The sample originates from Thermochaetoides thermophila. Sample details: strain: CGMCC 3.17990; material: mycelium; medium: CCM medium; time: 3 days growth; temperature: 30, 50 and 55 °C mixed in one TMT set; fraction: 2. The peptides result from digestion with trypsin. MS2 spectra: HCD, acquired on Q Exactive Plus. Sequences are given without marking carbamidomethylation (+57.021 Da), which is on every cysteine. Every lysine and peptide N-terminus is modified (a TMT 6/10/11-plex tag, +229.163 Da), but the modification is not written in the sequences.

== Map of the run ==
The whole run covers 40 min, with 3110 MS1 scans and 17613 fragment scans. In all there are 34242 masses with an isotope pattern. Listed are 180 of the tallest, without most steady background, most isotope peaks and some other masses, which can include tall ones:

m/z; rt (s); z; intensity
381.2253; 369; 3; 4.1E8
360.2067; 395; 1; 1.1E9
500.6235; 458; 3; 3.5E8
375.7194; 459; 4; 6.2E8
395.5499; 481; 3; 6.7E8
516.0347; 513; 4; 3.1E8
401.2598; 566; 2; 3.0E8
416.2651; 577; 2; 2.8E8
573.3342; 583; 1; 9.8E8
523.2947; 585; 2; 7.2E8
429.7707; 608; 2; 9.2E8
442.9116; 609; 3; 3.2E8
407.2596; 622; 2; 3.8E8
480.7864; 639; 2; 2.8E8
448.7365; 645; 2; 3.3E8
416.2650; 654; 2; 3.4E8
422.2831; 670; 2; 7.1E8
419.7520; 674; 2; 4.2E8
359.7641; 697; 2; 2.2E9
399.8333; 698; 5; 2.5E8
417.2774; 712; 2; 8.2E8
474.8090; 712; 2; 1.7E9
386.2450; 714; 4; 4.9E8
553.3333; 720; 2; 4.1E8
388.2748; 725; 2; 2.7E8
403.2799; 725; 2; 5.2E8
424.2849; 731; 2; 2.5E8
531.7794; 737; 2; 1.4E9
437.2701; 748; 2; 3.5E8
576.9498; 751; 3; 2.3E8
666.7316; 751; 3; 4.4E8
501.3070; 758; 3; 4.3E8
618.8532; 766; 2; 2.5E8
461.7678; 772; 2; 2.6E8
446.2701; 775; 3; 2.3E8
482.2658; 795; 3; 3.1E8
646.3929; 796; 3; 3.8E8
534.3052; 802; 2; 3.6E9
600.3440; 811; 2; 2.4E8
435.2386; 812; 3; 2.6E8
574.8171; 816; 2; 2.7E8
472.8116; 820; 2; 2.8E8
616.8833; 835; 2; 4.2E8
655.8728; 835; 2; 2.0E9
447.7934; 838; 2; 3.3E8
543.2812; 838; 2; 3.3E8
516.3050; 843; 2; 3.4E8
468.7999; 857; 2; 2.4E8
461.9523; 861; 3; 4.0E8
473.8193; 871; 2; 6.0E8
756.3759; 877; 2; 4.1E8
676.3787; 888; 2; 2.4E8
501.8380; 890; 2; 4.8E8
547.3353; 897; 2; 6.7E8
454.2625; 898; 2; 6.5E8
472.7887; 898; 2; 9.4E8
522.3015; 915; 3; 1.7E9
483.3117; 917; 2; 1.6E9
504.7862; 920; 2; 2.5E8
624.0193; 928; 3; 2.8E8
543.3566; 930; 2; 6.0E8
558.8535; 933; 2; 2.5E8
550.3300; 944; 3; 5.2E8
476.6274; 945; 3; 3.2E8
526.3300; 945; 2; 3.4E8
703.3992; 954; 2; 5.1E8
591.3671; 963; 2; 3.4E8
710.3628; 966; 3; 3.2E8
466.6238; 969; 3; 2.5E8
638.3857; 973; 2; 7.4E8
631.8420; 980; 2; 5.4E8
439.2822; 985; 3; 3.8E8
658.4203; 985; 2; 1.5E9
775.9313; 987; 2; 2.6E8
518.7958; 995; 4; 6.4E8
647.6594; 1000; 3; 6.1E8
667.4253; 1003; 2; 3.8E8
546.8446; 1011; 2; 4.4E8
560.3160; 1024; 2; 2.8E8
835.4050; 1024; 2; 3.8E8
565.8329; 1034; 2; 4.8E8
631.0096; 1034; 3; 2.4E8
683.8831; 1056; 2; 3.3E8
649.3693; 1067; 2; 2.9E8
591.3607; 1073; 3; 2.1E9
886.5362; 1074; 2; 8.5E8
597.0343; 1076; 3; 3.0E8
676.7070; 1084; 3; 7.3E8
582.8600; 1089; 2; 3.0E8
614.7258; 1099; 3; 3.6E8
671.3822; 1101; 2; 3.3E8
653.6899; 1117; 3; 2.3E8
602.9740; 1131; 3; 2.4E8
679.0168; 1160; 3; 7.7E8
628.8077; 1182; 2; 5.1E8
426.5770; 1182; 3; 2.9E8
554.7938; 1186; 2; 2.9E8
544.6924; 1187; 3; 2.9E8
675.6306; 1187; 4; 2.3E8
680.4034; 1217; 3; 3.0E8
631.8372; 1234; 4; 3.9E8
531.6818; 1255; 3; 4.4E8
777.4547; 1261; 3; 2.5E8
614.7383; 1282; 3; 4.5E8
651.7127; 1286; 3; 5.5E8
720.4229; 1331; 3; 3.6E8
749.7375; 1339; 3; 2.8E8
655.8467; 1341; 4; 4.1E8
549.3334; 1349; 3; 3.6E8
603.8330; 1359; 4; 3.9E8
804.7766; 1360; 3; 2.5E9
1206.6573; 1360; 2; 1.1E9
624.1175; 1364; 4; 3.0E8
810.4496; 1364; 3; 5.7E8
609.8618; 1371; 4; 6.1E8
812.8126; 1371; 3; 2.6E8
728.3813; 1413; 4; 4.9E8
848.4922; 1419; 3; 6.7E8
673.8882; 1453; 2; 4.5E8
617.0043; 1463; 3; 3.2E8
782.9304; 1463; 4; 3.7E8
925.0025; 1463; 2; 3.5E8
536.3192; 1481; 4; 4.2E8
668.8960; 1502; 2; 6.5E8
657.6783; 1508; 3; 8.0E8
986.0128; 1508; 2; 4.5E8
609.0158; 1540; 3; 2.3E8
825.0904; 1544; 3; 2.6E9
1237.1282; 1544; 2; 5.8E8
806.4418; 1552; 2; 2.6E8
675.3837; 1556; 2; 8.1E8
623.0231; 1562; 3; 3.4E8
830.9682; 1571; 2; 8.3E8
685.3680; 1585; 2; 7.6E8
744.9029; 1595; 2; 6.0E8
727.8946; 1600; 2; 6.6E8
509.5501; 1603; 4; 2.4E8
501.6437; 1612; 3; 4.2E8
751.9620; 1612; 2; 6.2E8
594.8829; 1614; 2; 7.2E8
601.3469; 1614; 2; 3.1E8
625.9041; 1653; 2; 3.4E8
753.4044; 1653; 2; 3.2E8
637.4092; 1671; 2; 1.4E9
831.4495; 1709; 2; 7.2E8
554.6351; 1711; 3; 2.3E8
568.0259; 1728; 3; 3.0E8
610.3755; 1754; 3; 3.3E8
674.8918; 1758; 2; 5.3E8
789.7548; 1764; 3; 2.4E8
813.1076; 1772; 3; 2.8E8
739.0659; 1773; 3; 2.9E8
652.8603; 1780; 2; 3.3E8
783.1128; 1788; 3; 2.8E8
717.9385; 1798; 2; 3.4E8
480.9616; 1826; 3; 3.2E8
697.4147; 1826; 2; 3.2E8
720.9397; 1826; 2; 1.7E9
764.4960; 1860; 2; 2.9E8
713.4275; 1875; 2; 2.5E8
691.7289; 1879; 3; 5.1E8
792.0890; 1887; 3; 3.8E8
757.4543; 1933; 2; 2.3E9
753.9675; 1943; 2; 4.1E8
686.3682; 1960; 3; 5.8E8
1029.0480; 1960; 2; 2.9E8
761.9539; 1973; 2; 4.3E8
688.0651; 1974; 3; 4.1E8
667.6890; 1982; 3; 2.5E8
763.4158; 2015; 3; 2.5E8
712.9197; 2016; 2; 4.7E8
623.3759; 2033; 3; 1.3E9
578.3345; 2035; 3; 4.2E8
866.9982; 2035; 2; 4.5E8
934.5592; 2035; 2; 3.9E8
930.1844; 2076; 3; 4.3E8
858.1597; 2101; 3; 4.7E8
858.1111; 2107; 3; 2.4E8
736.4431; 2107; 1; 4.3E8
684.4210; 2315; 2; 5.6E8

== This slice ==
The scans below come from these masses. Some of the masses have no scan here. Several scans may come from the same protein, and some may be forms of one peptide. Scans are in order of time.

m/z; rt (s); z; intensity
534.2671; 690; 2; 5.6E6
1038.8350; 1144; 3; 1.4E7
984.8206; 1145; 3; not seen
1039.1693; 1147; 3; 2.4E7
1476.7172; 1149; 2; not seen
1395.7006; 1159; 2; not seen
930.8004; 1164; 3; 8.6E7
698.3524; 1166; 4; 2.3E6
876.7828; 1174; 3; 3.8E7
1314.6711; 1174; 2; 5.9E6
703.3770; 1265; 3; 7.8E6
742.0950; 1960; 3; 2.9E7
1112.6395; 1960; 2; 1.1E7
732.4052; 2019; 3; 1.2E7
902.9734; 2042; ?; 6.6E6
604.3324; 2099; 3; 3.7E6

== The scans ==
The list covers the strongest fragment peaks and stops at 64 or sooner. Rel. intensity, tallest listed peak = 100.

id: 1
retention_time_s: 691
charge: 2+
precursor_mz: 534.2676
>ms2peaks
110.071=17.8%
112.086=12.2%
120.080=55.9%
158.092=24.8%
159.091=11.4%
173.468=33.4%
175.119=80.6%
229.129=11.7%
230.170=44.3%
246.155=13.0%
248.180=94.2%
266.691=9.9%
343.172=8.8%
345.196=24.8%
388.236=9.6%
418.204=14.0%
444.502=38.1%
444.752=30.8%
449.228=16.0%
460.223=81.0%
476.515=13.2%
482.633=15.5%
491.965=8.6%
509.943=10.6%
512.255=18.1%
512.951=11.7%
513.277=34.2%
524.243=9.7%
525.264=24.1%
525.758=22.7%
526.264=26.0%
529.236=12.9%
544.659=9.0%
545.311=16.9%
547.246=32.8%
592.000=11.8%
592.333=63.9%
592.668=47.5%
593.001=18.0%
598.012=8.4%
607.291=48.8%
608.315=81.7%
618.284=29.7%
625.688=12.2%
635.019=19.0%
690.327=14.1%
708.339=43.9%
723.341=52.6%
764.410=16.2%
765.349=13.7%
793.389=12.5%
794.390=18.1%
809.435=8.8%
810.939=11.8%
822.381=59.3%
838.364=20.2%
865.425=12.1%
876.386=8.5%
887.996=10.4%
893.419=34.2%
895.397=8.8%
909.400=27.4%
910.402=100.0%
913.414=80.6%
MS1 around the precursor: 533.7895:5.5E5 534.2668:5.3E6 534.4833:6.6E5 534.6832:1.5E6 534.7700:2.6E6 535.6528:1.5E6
Interpretation: DDFTNAR
Conf.: very strong
From: mRNA 3'-end-processing protein RNA14 (CTHT_0016880, G0S2D8, Chaetomium thermophilum)
Assigned peaks: [(112.086, "imm. R-17"), (120.080, "imm. F"), (158.092, "y1-17"), (175.119, "y1"), (229.129, "y2-17"), (230.170, "cleaved tag"), (246.155, "y2"), (343.172, "y3-17"), (345.196, "b1"), (460.223, "b2"), (525.264, "precursor-18^2"), (525.758, "precursor-17^2"), (526.264, "precursor-17^2 13C"), (607.291, "b3"), (608.315, "y5"), (690.327, "b4-18"), (708.339, "b4"), (723.341, "y6"), (794.390, "a5"), (822.381, "b5"), (865.425, "a6"), (876.386, "b6-17"), (893.419, "b6")]

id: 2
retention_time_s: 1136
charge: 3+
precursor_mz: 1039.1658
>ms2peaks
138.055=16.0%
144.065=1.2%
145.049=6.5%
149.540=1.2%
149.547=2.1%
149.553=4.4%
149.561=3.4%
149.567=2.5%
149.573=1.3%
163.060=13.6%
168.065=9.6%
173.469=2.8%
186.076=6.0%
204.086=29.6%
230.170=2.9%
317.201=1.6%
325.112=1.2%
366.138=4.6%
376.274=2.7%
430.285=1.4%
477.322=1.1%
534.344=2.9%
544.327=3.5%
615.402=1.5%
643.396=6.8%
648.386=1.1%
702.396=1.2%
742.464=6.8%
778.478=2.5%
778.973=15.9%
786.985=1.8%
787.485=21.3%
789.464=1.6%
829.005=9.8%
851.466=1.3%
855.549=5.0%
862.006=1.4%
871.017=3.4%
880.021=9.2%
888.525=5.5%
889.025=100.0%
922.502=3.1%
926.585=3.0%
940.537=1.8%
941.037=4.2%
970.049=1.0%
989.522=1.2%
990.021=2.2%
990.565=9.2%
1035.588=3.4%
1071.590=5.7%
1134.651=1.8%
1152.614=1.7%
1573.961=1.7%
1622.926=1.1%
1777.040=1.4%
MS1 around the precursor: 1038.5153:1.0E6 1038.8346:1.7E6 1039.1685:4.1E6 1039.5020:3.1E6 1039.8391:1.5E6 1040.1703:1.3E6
Interpretation: SLNVVLAN(HexNAc2Hex7)GTK isolated at M+1
Conf.: strong
From: Putative FAD binding protein (CTHT_0046740, G0S9Q6, Chaetomium thermophilum)
Assigned peaks: [(138.055, "HexNAc fragment oxonium"), (144.065, "HexNAc fragment oxonium"), (168.065, "HexNAc-2H2O oxonium"), (186.076, "HexNAc-H2O oxonium"), (204.086, "HexNAc oxonium"), (230.170, "cleaved tag"), (317.201, "b1"), (366.138, "HexHexNAc oxonium"), (376.274, "y1"), (430.285, "b2"), (477.322, "y2"), (534.344, "y3"), (544.327, "b3"), (615.402, "a4"), (643.396, "b4"), (648.386, "y4"), (702.396, "y5-17"), (742.464, "b5"), (787.485, "Y0^2"), (855.549, "b6"), (889.025, "Y1^2"), (926.585, "b7"), (990.565, "Y2^2"), (1071.590, "Y3^2"), (1152.614, "Y4^2"), (1573.961, "Y0"), (1777.040, "Y1")]

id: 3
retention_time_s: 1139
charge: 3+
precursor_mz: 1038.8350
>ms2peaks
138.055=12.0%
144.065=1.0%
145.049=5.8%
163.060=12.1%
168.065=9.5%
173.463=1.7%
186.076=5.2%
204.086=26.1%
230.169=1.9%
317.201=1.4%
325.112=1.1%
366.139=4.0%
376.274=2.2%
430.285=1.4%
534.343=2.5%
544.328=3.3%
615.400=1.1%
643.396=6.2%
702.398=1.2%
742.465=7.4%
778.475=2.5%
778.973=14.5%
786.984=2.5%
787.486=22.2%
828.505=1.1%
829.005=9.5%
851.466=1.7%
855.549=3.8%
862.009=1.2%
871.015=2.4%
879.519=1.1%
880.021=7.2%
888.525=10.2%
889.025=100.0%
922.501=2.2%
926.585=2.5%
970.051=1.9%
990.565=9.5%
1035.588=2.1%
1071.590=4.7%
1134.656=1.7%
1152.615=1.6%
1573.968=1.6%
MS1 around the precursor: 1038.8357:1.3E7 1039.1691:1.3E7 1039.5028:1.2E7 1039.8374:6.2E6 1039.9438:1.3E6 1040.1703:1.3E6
Interpretation: SLNVVLAN(HexNAc2Hex7)GTK
Conf.: strong
From: Putative FAD binding protein (CTHT_0046740, G0S9Q6, Chaetomium thermophilum)
Assigned peaks: [(138.055, "HexNAc fragment oxonium"), (144.065, "HexNAc fragment oxonium"), (168.065, "HexNAc-2H2O oxonium"), (186.076, "HexNAc-H2O oxonium"), (204.086, "HexNAc oxonium"), (230.169, "cleaved tag"), (317.201, "b1"), (366.139, "HexHexNAc oxonium"), (376.274, "y1"), (430.285, "b2"), (534.343, "y3"), (544.328, "b3"), (615.400, "a4"), (643.396, "b4"), (702.398, "y5-17"), (742.465, "b5"), (787.486, "Y0^2"), (855.549, "b6"), (889.025, "Y1^2"), (926.585, "b7"), (990.565, "Y2^2"), (1071.590, "Y3^2"), (1152.615, "Y4^2"), (1573.968, "Y0")]

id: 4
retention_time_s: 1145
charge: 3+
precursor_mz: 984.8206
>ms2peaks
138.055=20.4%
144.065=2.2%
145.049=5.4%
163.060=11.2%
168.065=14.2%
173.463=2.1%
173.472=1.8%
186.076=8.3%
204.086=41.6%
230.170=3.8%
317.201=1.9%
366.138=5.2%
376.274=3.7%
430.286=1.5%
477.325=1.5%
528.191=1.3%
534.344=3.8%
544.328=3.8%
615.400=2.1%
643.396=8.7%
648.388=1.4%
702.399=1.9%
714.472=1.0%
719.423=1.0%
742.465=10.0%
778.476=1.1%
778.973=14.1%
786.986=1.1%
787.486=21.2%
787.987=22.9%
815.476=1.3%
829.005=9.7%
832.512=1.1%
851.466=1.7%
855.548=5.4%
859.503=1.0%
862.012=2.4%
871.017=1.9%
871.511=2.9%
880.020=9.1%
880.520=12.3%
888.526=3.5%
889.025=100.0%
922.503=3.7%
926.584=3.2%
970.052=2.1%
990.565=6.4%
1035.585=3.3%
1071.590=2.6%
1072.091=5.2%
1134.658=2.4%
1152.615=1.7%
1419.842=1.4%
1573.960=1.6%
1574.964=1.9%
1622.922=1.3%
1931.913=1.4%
Interpretation: SLNVVLAN(HexNAc2Hex6)GTK
Conf.: strong
From: Putative FAD binding protein (CTHT_0046740, G0S9Q6, Chaetomium thermophilum)
Assigned peaks: [(138.055, "HexNAc fragment oxonium"), (144.065, "HexNAc fragment oxonium"), (168.065, "HexNAc-2H2O oxonium"), (186.076, "HexNAc-H2O oxonium"), (204.086, "HexNAc oxonium"), (230.170, "cleaved tag"), (317.201, "b1"), (366.138, "HexHexNAc oxonium"), (376.274, "y1"), (430.286, "b2"), (477.325, "y2"), (528.191, "Hex2HexNAc oxonium"), (534.344, "y3"), (544.328, "b3"), (615.400, "a4"), (643.396, "b4"), (648.388, "y4"), (702.399, "y5-17"), (714.472, "a5"), (719.423, "y5"), (742.465, "b5"), (787.486, "Y0^2"), (787.987, "Y0^2 13C"), (815.476, "y6-17"), (832.512, "y6"), (855.548, "b6"), (889.025, "Y1^2"), (926.584, "b7"), (990.565, "Y2^2"), (1071.590, "Y3^2"), (1072.091, "Y3^2 13C"), (1152.615, "Y4^2"), (1573.960, "Y0"), (1574.964, "Y0 13C")]

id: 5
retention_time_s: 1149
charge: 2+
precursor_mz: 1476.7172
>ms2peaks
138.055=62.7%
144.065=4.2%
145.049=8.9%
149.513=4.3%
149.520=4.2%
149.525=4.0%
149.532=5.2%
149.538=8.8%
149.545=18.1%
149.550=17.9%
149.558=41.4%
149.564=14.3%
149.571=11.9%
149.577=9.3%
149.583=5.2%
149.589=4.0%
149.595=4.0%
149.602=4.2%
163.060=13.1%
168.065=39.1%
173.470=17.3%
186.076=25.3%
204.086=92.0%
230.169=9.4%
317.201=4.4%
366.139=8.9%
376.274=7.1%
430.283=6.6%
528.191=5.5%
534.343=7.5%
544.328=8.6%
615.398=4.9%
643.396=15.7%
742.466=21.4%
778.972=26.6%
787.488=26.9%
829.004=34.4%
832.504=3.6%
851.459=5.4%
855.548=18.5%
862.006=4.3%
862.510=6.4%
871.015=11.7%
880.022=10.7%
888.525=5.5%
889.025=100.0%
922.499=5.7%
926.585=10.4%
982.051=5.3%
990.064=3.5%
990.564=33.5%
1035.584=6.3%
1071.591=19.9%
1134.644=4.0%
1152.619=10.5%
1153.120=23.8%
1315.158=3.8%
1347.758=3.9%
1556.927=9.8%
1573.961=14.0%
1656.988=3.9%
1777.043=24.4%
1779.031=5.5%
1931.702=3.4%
Interpretation: SLNVVLAN(HexNAc2Hex6)GTK
Conf.: strong
From: Putative FAD binding protein (CTHT_0046740, G0S9Q6, Chaetomium thermophilum)
Assigned peaks: [(138.055, "HexNAc fragment oxonium"), (144.065, "HexNAc fragment oxonium"), (168.065, "HexNAc-2H2O oxonium"), (186.076, "HexNAc-H2O oxonium"), (204.086, "HexNAc oxonium"), (230.169, "cleaved tag"), (317.201, "b1"), (366.139, "HexHexNAc oxonium"), (376.274, "y1"), (430.283, "b2"), (528.191, "Hex2HexNAc oxonium"), (534.343, "y3"), (544.328, "b3"), (615.398, "a4"), (643.396, "b4"), (742.466, "b5"), (787.488, "Y0^2"), (832.504, "y6"), (855.548, "b6"), (889.025, "Y1^2"), (926.585, "b7"), (990.564, "Y2^2"), (1071.591, "Y3^2"), (1152.619, "Y4^2"), (1153.120, "Y4^2 13C"), (1573.961, "Y0"), (1777.043, "Y1")]

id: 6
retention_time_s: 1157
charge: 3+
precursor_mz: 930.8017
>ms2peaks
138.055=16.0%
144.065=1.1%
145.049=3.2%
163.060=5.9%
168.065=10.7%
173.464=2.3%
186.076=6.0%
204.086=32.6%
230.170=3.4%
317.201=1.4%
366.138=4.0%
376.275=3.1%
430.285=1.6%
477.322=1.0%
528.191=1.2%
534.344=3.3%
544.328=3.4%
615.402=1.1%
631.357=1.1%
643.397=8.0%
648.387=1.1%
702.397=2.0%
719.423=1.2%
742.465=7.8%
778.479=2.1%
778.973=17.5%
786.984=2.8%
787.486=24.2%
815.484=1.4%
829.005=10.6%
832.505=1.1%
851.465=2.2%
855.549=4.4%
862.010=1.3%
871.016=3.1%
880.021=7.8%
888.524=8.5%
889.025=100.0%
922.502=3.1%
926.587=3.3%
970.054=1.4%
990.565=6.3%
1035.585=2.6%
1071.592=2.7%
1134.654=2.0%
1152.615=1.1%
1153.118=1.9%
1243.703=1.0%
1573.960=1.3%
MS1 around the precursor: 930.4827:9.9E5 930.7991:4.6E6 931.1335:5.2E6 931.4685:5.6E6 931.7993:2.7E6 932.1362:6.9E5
Interpretation: SLNVVLAN(HexNAc2Hex5)GTK
Conf.: strong
From: Putative FAD binding protein (CTHT_0046740, G0S9Q6, Chaetomium thermophilum)
Assigned peaks: [(138.055, "HexNAc fragment oxonium"), (144.065, "HexNAc fragment oxonium"), (168.065, "HexNAc-2H2O oxonium"), (186.076, "HexNAc-H2O oxonium"), (204.086, "HexNAc oxonium"), (230.170, "cleaved tag"), (317.201, "b1"), (366.138, "HexHexNAc oxonium"), (376.275, "y1"), (430.285, "b2"), (477.322, "y2"), (528.191, "Hex2HexNAc oxonium"), (534.344, "y3"), (544.328, "b3"), (615.402, "a4"), (631.357, "y4-17"), (643.397, "b4"), (648.387, "y4"), (702.397, "y5-17"), (719.423, "y5"), (742.465, "b5"), (787.486, "Y0^2"), (815.484, "y6-17"), (832.505, "y6"), (855.549, "b6"), (889.025, "Y1^2"), (926.587, "b7"), (990.565, "Y2^2"), (1071.592, "Y3^2"), (1152.615, "Y4^2"), (1153.118, "Y4^2 13C"), (1573.960, "Y0")]

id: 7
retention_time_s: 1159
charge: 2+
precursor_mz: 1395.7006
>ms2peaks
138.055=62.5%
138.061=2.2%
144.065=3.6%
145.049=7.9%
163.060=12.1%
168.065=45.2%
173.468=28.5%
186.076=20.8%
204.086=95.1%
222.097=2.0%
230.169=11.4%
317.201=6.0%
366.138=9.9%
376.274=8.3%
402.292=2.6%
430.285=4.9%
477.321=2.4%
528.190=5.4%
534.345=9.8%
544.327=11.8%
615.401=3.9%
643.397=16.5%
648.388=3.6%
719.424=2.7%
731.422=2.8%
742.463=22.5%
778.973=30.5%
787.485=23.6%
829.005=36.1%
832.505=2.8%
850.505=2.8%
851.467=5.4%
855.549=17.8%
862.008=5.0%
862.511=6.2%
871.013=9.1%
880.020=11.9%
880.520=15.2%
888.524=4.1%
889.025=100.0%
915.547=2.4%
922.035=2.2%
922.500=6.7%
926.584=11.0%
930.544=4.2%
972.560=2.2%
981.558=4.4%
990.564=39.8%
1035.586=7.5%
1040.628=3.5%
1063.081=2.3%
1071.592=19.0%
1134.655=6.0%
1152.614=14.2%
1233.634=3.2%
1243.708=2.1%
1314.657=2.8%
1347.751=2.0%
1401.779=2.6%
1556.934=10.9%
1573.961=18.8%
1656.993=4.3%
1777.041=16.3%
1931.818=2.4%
Interpretation: SLNVVLAN(HexNAc2Hex5)GTK
Conf.: strong
From: Putative FAD binding protein (CTHT_0046740, G0S9Q6, Chaetomium thermophilum)
Assigned peaks: [(138.055, "HexNAc fragment oxonium"), (144.065, "HexNAc fragment oxonium"), (168.065, "HexNAc-2H2O oxonium"), (186.076, "HexNAc-H2O oxonium"), (204.086, "HexNAc oxonium"), (230.169, "cleaved tag"), (317.201, "b1"), (366.138, "HexHexNAc oxonium"), (376.274, "y1"), (402.292, "a2"), (430.285, "b2"), (477.321, "y2"), (528.190, "Hex2HexNAc oxonium"), (534.345, "y3"), (544.327, "b3"), (615.401, "a4"), (643.397, "b4"), (648.388, "y4"), (719.424, "y5"), (742.463, "b5"), (787.485, "Y0^2"), (832.505, "y6"), (855.549, "b6"), (889.025, "Y1^2"), (926.584, "b7"), (990.564, "Y2^2"), (1040.628, "b8"), (1071.592, "Y3^2"), (1152.614, "Y4^2"), (1233.634, "Y5^2"), (1573.961, "Y0"), (1777.041, "Y1")]

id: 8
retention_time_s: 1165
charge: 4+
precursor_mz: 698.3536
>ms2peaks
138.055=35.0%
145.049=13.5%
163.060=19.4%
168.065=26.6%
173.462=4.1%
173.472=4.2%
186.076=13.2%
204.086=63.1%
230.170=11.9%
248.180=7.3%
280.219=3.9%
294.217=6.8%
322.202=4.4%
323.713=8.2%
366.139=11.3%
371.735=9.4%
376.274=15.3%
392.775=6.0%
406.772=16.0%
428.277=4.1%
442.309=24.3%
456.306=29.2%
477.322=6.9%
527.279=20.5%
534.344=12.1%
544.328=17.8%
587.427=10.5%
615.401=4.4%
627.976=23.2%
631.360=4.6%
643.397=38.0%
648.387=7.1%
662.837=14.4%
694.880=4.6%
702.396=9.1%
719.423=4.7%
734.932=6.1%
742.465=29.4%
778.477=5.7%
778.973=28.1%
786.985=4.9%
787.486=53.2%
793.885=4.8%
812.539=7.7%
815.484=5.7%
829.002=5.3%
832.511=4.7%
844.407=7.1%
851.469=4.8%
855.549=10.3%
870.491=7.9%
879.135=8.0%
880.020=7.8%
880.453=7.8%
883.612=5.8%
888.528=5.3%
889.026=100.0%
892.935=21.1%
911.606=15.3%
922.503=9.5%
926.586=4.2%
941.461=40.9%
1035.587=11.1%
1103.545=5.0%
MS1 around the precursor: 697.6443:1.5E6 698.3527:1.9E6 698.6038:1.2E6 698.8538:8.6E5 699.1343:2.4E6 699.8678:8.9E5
Interpretation: SLNVVLAN(HexNAc2Hex5)GTK
Conf.: strong
From: Putative FAD binding protein (CTHT_0046740, G0S9Q6, Chaetomium thermophilum)
Assigned peaks: [(138.055, "HexNAc fragment oxonium"), (168.065, "HexNAc-2H2O oxonium"), (186.076, "HexNAc-H2O oxonium"), (204.086, "HexNAc oxonium"), (230.170, "cleaved tag"), (366.139, "HexHexNAc oxonium"), (376.274, "y1"), (477.322, "y2"), (534.344, "y3"), (544.328, "b3"), (615.401, "a4"), (631.360, "y4-17"), (643.397, "b4"), (648.387, "y4"), (702.396, "y5-17"), (719.423, "y5"), (742.465, "b5"), (787.486, "Y0^2"), (815.484, "y6-17"), (832.511, "y6"), (855.549, "b6"), (889.026, "Y1^2"), (926.586, "b7")]

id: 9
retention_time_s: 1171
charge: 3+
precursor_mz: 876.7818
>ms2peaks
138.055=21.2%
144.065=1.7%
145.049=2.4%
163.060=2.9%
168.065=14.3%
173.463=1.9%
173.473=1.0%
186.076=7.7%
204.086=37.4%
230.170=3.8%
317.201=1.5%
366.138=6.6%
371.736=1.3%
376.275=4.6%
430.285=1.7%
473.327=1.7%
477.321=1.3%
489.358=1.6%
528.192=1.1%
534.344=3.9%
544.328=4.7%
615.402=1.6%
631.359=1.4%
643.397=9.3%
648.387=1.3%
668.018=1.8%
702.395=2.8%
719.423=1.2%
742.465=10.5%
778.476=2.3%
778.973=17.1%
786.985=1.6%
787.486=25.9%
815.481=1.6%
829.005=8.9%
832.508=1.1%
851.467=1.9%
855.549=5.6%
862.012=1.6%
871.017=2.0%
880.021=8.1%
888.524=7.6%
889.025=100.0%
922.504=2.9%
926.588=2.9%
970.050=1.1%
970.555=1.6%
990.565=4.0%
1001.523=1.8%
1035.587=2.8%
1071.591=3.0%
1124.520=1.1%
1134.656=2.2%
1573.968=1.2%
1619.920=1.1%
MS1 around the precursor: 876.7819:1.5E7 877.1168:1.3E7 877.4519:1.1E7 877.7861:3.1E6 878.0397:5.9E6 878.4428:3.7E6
Interpretation: SLNVVLAN(HexNAc2Hex4)GTK
Conf.: strong
From: Putative FAD binding protein (CTHT_0046740, G0S9Q6, Chaetomium thermophilum)
Assigned peaks: [(138.055, "HexNAc fragment oxonium"), (144.065, "HexNAc fragment oxonium"), (168.065, "HexNAc-2H2O oxonium"), (186.076, "HexNAc-H2O oxonium"), (204.086, "HexNAc oxonium"), (230.170, "cleaved tag"), (317.201, "b1"), (366.138, "HexHexNAc oxonium"), (376.275, "y1"), (430.285, "b2"), (477.321, "y2"), (528.192, "Hex2HexNAc oxonium"), (534.344, "y3"), (544.328, "b3"), (615.402, "a4"), (631.359, "y4-17"), (643.397, "b4"), (648.387, "y4"), (702.395, "y5-17"), (719.423, "y5"), (742.465, "b5"), (787.486, "Y0^2"), (815.481, "y6-17"), (832.508, "y6"), (855.549, "b6"), (889.025, "Y1^2"), (926.588, "b7"), (990.565, "Y2^2"), (1071.591, "Y3^2"), (1573.968, "Y0")]

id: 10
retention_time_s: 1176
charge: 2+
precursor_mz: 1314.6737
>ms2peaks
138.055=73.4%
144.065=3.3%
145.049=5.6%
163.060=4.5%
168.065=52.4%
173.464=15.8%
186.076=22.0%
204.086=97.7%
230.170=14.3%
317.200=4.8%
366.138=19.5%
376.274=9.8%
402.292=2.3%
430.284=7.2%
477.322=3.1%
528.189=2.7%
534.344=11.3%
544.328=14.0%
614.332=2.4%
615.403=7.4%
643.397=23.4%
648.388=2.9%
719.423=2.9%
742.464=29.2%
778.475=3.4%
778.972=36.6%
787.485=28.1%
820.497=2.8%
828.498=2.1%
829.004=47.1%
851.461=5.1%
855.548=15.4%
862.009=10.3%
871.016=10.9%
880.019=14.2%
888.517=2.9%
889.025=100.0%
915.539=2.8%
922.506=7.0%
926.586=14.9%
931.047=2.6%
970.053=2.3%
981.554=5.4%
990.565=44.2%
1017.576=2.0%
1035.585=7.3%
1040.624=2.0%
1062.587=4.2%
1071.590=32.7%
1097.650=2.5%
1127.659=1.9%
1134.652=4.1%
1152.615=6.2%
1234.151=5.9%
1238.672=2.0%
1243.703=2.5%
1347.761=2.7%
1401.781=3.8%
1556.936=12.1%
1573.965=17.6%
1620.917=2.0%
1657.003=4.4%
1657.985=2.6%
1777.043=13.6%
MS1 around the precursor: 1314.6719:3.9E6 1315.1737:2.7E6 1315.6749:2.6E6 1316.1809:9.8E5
Interpretation: SLNVVLAN(HexNAc2Hex4)GTK
Conf.: strong
From: Putative FAD binding protein (CTHT_0046740, G0S9Q6, Chaetomium thermophilum)
Assigned peaks: [(138.055, "HexNAc fragment oxonium"), (144.065, "HexNAc fragment oxonium"), (168.065, "HexNAc-2H2O oxonium"), (186.076, "HexNAc-H2O oxonium"), (204.086, "HexNAc oxonium"), (230.170, "cleaved tag"), (317.200, "b1"), (366.138, "HexHexNAc oxonium"), (376.274, "y1"), (402.292, "a2"), (430.284, "b2"), (477.322, "y2"), (528.189, "Hex2HexNAc oxonium"), (534.344, "y3"), (544.328, "b3"), (615.403, "a4"), (643.397, "b4"), (648.388, "y4"), (719.423, "y5"), (742.464, "b5"), (787.485, "Y0^2"), (855.548, "b6"), (889.025, "Y1^2"), (926.586, "b7"), (990.565, "Y2^2"), (1040.624, "b8"), (1071.590, "Y3^2"), (1097.650, "b9"), (1127.659, "y9-17"), (1152.615, "Y4^2"), (1573.965, "Y0"), (1777.043, "Y1")]

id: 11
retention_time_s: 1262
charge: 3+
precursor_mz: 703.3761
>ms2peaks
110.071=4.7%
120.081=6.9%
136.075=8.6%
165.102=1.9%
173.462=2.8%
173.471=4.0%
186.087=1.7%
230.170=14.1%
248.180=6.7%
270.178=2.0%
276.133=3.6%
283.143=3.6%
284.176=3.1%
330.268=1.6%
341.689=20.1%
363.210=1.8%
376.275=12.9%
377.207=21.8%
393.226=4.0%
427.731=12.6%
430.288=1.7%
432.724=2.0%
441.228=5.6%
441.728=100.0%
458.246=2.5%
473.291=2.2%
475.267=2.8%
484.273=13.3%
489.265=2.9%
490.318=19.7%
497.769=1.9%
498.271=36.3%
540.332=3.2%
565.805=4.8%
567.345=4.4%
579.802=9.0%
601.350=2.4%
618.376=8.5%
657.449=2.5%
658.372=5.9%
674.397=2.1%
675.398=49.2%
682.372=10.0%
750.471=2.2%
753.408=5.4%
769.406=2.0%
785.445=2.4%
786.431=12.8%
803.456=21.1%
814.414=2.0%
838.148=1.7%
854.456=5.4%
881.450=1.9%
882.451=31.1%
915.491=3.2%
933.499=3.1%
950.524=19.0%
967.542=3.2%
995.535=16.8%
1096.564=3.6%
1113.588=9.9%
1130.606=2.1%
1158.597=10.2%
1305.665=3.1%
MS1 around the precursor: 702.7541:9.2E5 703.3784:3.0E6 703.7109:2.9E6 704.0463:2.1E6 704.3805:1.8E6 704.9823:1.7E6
Interpretation: LSHN(deam)AEIYFQGQNK
Conf.: very strong
From: Putative FAD binding protein (CTHT_0046740, G0S9Q6, Chaetomium thermophilum)
Assigned peaks: [(110.071, "imm. H"), (120.081, "imm. F"), (136.075, "imm. Y"), (186.087, "int QG"), (230.170, "cleaved tag"), (276.133, "int FQ"), (284.176, "b3^2"), (341.689, "b4^2"), (376.275, "y1"), (377.207, "b5^2"), (430.288, "b2"), (432.724, "b6-18^2"), (441.728, "b6^2"), (473.291, "y2-17"), (489.265, "b7-18^2"), (490.318, "y2"), (498.271, "b7^2"), (567.345, "b3"), (579.802, "b8^2"), (601.350, "y3-17"), (618.376, "y3"), (658.372, "y4-17"), (675.398, "y4"), (682.372, "b4"), (753.408, "b5"), (786.431, "y5-17"), (803.456, "y5"), (854.456, "a6"), (882.451, "b6"), (933.499, "y6-17"), (950.524, "y6"), (967.542, "a7"), (995.535, "b7"), (1096.564, "y7-17"), (1113.588, "y7"), (1130.606, "a8"), (1158.597, "b8"), (1305.665, "b9")]

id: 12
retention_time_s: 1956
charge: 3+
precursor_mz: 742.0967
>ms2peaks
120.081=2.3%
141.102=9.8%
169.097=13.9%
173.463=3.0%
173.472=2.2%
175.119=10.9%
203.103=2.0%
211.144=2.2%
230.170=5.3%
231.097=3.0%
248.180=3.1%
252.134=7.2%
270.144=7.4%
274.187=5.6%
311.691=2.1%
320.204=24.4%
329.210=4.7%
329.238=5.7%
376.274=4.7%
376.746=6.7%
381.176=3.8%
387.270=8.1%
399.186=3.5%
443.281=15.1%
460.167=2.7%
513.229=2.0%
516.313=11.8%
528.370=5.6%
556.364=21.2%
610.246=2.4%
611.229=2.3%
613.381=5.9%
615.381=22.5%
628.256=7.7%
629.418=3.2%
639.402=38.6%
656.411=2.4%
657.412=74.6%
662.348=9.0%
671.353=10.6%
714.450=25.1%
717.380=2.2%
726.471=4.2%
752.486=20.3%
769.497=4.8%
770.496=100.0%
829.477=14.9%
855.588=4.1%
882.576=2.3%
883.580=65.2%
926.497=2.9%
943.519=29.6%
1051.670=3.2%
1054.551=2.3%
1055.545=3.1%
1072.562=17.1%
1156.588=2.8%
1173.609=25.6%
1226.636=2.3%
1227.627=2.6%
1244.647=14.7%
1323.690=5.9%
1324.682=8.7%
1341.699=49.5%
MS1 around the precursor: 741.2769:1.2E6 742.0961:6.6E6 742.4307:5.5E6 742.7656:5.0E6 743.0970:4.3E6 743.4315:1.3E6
Interpretation: VNITILPATENDVVEIVR
Conf.: very strong
From: Putative FAD binding protein (CTHT_0046740, G0S9Q6, Chaetomium thermophilum)
Assigned peaks: [(141.102, "int PA-28"), (169.097, "int PA"), (175.119, "y1"), (203.103, "int TE-28"), (211.144, "int LP"), (230.170, "cleaved tag"), (231.097, "int TE"), (252.134, "int PAT-18"), (270.144, "int PAT"), (274.187, "y2"), (329.238, "b1"), (387.270, "y3"), (399.186, "int PATE"), (443.281, "b2"), (460.167, "int TEND"), (513.229, "int PATEN"), (516.313, "y4"), (528.370, "a3"), (556.364, "b3"), (615.381, "y5"), (628.256, "int PATEND"), (629.418, "a4"), (639.402, "b4-18"), (657.412, "b4"), (662.348, "y12-18^2"), (671.353, "y12^2"), (714.450, "y6"), (752.486, "b5-18"), (770.496, "b5"), (829.477, "y7"), (855.588, "a6"), (883.580, "b6"), (926.497, "y8-17"), (943.519, "y8"), (1051.670, "b8"), (1054.551, "y9-18"), (1072.562, "y9"), (1156.588, "y10-17"), (1173.609, "y10"), (1226.636, "y11-18"), (1227.627, "y11-17"), (1244.647, "y11"), (1323.690, "y12-18"), (1324.682, "y12-17"), (1341.699, "y12")]

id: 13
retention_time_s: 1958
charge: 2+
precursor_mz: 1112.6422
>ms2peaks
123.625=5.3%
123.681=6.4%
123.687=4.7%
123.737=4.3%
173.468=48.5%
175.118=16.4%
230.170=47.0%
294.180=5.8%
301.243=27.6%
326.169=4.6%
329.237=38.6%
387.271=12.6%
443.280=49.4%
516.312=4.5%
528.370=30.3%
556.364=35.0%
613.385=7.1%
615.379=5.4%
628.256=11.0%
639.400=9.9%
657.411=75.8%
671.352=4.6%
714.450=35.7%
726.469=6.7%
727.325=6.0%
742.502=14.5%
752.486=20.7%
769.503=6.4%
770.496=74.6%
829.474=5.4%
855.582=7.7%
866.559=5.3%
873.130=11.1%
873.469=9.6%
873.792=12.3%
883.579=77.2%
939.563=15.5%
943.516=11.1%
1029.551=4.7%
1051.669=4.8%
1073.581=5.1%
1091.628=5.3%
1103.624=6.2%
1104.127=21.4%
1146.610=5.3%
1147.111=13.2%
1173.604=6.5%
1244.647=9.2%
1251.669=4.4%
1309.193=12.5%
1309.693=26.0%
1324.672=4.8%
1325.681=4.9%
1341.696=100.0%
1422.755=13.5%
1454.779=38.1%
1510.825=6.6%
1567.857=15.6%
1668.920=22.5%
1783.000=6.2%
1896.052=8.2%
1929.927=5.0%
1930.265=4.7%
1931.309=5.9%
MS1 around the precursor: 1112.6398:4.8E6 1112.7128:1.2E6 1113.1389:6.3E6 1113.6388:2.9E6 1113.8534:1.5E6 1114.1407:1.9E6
The same neutral mass as scan 12, at another charge and at about the same time. The peaks in common include scan 12's y5, y6, y7, y8, y10, y11, y12 and y12^2.
Interpretation: VNITILPATENDVVEIVR
Conf.: very strong
From: Putative FAD binding protein (CTHT_0046740, G0S9Q6, Chaetomium thermophilum)
Assigned peaks: [(175.118, "y1"), (230.170, "cleaved tag"), (301.243, "a1"), (329.237, "b1"), (387.271, "y3"), (443.280, "b2"), (516.312, "y4"), (528.370, "a3"), (556.364, "b3"), (615.379, "y5"), (628.256, "int PATEND"), (639.400, "b4-18"), (657.411, "b4"), (671.352, "y12^2"), (714.450, "y6"), (742.502, "a5"), (752.486, "b5-18"), (770.496, "b5"), (829.474, "y7"), (855.582, "a6"), (866.559, "b6-17"), (883.579, "b6"), (943.516, "y8"), (1051.669, "b8"), (1103.624, "precursor-18^2"), (1104.127, "precursor-17^2"), (1173.604, "y10"), (1244.647, "y11"), (1324.672, "y12-17"), (1325.681, "y12-17 13C"), (1341.696, "y12"), (1454.779, "y13"), (1510.825, "b12"), (1567.857, "y14"), (1668.920, "y15"), (1896.052, "y17")]

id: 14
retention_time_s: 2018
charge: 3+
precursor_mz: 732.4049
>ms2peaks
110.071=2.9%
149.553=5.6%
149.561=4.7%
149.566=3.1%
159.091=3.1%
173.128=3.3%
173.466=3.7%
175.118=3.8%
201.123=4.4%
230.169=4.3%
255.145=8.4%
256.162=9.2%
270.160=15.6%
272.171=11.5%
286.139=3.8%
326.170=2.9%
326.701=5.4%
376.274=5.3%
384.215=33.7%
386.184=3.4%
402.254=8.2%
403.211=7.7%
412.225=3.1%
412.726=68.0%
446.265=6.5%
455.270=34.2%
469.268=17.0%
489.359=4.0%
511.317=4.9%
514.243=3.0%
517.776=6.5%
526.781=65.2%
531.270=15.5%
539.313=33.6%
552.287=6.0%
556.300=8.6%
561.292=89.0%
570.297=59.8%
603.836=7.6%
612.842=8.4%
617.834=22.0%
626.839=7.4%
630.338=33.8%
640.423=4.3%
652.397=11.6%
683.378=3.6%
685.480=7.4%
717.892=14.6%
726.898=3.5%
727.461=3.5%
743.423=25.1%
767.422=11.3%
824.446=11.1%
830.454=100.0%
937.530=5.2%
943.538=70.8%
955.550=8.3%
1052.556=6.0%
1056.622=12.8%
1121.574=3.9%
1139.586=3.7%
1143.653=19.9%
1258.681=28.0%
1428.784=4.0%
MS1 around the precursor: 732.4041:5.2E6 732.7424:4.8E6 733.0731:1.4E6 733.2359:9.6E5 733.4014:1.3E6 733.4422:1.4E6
Interpretation: ATHLDGIDSLLSIVQMPR
Conf.: very strong
From: Phosphoribosylaminoimidazole carboxylase (CTHT_0054820, G0SBU5, Chaetomium thermophilum)
Assigned peaks: [(110.071, "imm. H"), (173.128, "int SL-28"), (175.118, "y1"), (201.123, "int SL"), (230.169, "cleaved tag"), (255.145, "y2-17"), (270.160, "b3^2"), (272.171, "y2"), (286.139, "int LDG"), (326.701, "b4^2"), (384.215, "b5^2"), (386.184, "y3-17"), (402.254, "b2"), (403.211, "y3"), (412.726, "b6^2"), (469.268, "b7^2"), (511.317, "a3"), (514.243, "y4-17"), (517.776, "b8-18^2"), (526.781, "b8^2"), (531.270, "y4"), (539.313, "b3"), (561.292, "b9-18^2"), (570.297, "b9^2"), (617.834, "b10-18^2"), (626.839, "b10^2"), (630.338, "y5"), (652.397, "b4"), (683.378, "b11^2"), (717.892, "b12-18^2"), (726.898, "b12^2"), (743.423, "y6"), (767.422, "b5"), (824.446, "b6"), (830.454, "y7"), (937.530, "b7"), (943.538, "y8"), (1052.556, "b8"), (1056.622, "y9"), (1121.574, "b9-18"), (1139.586, "b9"), (1143.653, "y10"), (1258.681, "y11"), (1428.784, "y13")]

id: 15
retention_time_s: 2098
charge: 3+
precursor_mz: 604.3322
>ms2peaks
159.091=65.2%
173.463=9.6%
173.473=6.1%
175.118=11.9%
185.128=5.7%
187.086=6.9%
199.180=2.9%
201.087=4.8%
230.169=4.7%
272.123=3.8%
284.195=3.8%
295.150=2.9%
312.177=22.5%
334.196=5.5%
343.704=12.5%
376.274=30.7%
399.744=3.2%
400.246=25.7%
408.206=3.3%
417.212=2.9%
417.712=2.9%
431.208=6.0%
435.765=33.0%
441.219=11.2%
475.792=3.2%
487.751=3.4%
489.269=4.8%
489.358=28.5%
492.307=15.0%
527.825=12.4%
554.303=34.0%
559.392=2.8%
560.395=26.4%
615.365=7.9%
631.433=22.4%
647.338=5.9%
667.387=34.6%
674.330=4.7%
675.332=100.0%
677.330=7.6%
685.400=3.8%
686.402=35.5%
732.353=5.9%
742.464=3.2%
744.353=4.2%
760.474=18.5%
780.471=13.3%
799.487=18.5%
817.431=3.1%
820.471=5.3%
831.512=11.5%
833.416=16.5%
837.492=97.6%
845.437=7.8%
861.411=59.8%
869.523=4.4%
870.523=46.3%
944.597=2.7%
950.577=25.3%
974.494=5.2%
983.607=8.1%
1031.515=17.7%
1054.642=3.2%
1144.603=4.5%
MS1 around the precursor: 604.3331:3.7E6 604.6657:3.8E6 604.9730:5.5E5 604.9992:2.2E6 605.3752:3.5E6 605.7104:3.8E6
Interpretation: GAMDAWLGLILEHR
Conf.: very strong
From: mRNA 3'-end-processing protein RNA14 (CTHT_0016880, G0S2D8, Chaetomium thermophilum)
Assigned peaks: [(159.091, "imm. W"), (175.118, "y1"), (230.169, "cleaved tag"), (284.195, "int LGL"), (295.150, "y2-17"), (312.177, "y2"), (334.196, "y5^2"), (441.219, "y3"), (475.792, "y8^2"), (489.269, "b3"), (554.303, "y4"), (647.338, "a5"), (667.387, "y5"), (675.332, "b5"), (780.471, "y6"), (820.471, "y7-17"), (833.416, "a6"), (837.492, "y7"), (861.411, "b6"), (950.577, "y8"), (974.494, "b7"), (1031.515, "b8"), (1144.603, "b9")]

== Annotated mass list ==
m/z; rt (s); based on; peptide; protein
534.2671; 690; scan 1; DDFTNAR; mRNA 3'-end-processing protein RNA14 (G0S2D8)
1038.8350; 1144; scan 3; SLNVVLAN(HexNAc2Hex7)GTK; Putative FAD binding protein (G0S9Q6)
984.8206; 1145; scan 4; SLNVVLAN(HexNAc2Hex6)GTK; Putative FAD binding protein (G0S9Q6)
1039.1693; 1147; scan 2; SLNVVLAN(HexNAc2Hex7)GTK isolated at M+1; Putative FAD binding protein (G0S9Q6)
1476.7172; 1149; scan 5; SLNVVLAN(HexNAc2Hex6)GTK; Putative FAD binding protein (G0S9Q6)
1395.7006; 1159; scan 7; SLNVVLAN(HexNAc2Hex5)GTK; Putative FAD binding protein (G0S9Q6)
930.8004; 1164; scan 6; SLNVVLAN(HexNAc2Hex5)GTK; Putative FAD binding protein (G0S9Q6)
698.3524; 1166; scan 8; SLNVVLAN(HexNAc2Hex5)GTK; Putative FAD binding protein (G0S9Q6)
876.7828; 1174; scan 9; SLNVVLAN(HexNAc2Hex4)GTK; Putative FAD binding protein (G0S9Q6)
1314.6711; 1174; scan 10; SLNVVLAN(HexNAc2Hex4)GTK; Putative FAD binding protein (G0S9Q6)
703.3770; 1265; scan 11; LSHN(deam)AEIYFQGQNK; Putative FAD binding protein (G0S9Q6)
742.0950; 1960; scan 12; VNITILPATENDVVEIVR; Putative FAD binding protein (G0S9Q6)
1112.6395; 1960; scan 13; VNITILPATENDVVEIVR; Putative FAD binding protein (G0S9Q6)
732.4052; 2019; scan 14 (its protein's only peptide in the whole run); ATHLDGIDSLLSIVQMPR; Phosphoribosylaminoimidazole carboxylase (G0SBU5) (rests on one peptide)
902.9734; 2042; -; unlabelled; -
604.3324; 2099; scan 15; GAMDAWLGLILEHR; mRNA 3'-end-processing protein RNA14 (G0S2D8)

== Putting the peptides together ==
- Scans 1 and 15: 2 peptides of mRNA 3'-end-processing protein RNA14 (CTHT_0016880, G0S2D8, Chaetomium thermophilum). These scans cover residues 173-186 and 700-706 of its 1112 residues.
- Scans 2, 3, 4, 5, 6, 7, 8, 9, 10, 11, 12 and 13: 3 peptides of Putative FAD binding protein (CTHT_0046740, G0S9Q6, Chaetomium thermophilum). These scans cover residues 58-71, 87-104 and 209-219 of its 514 residues.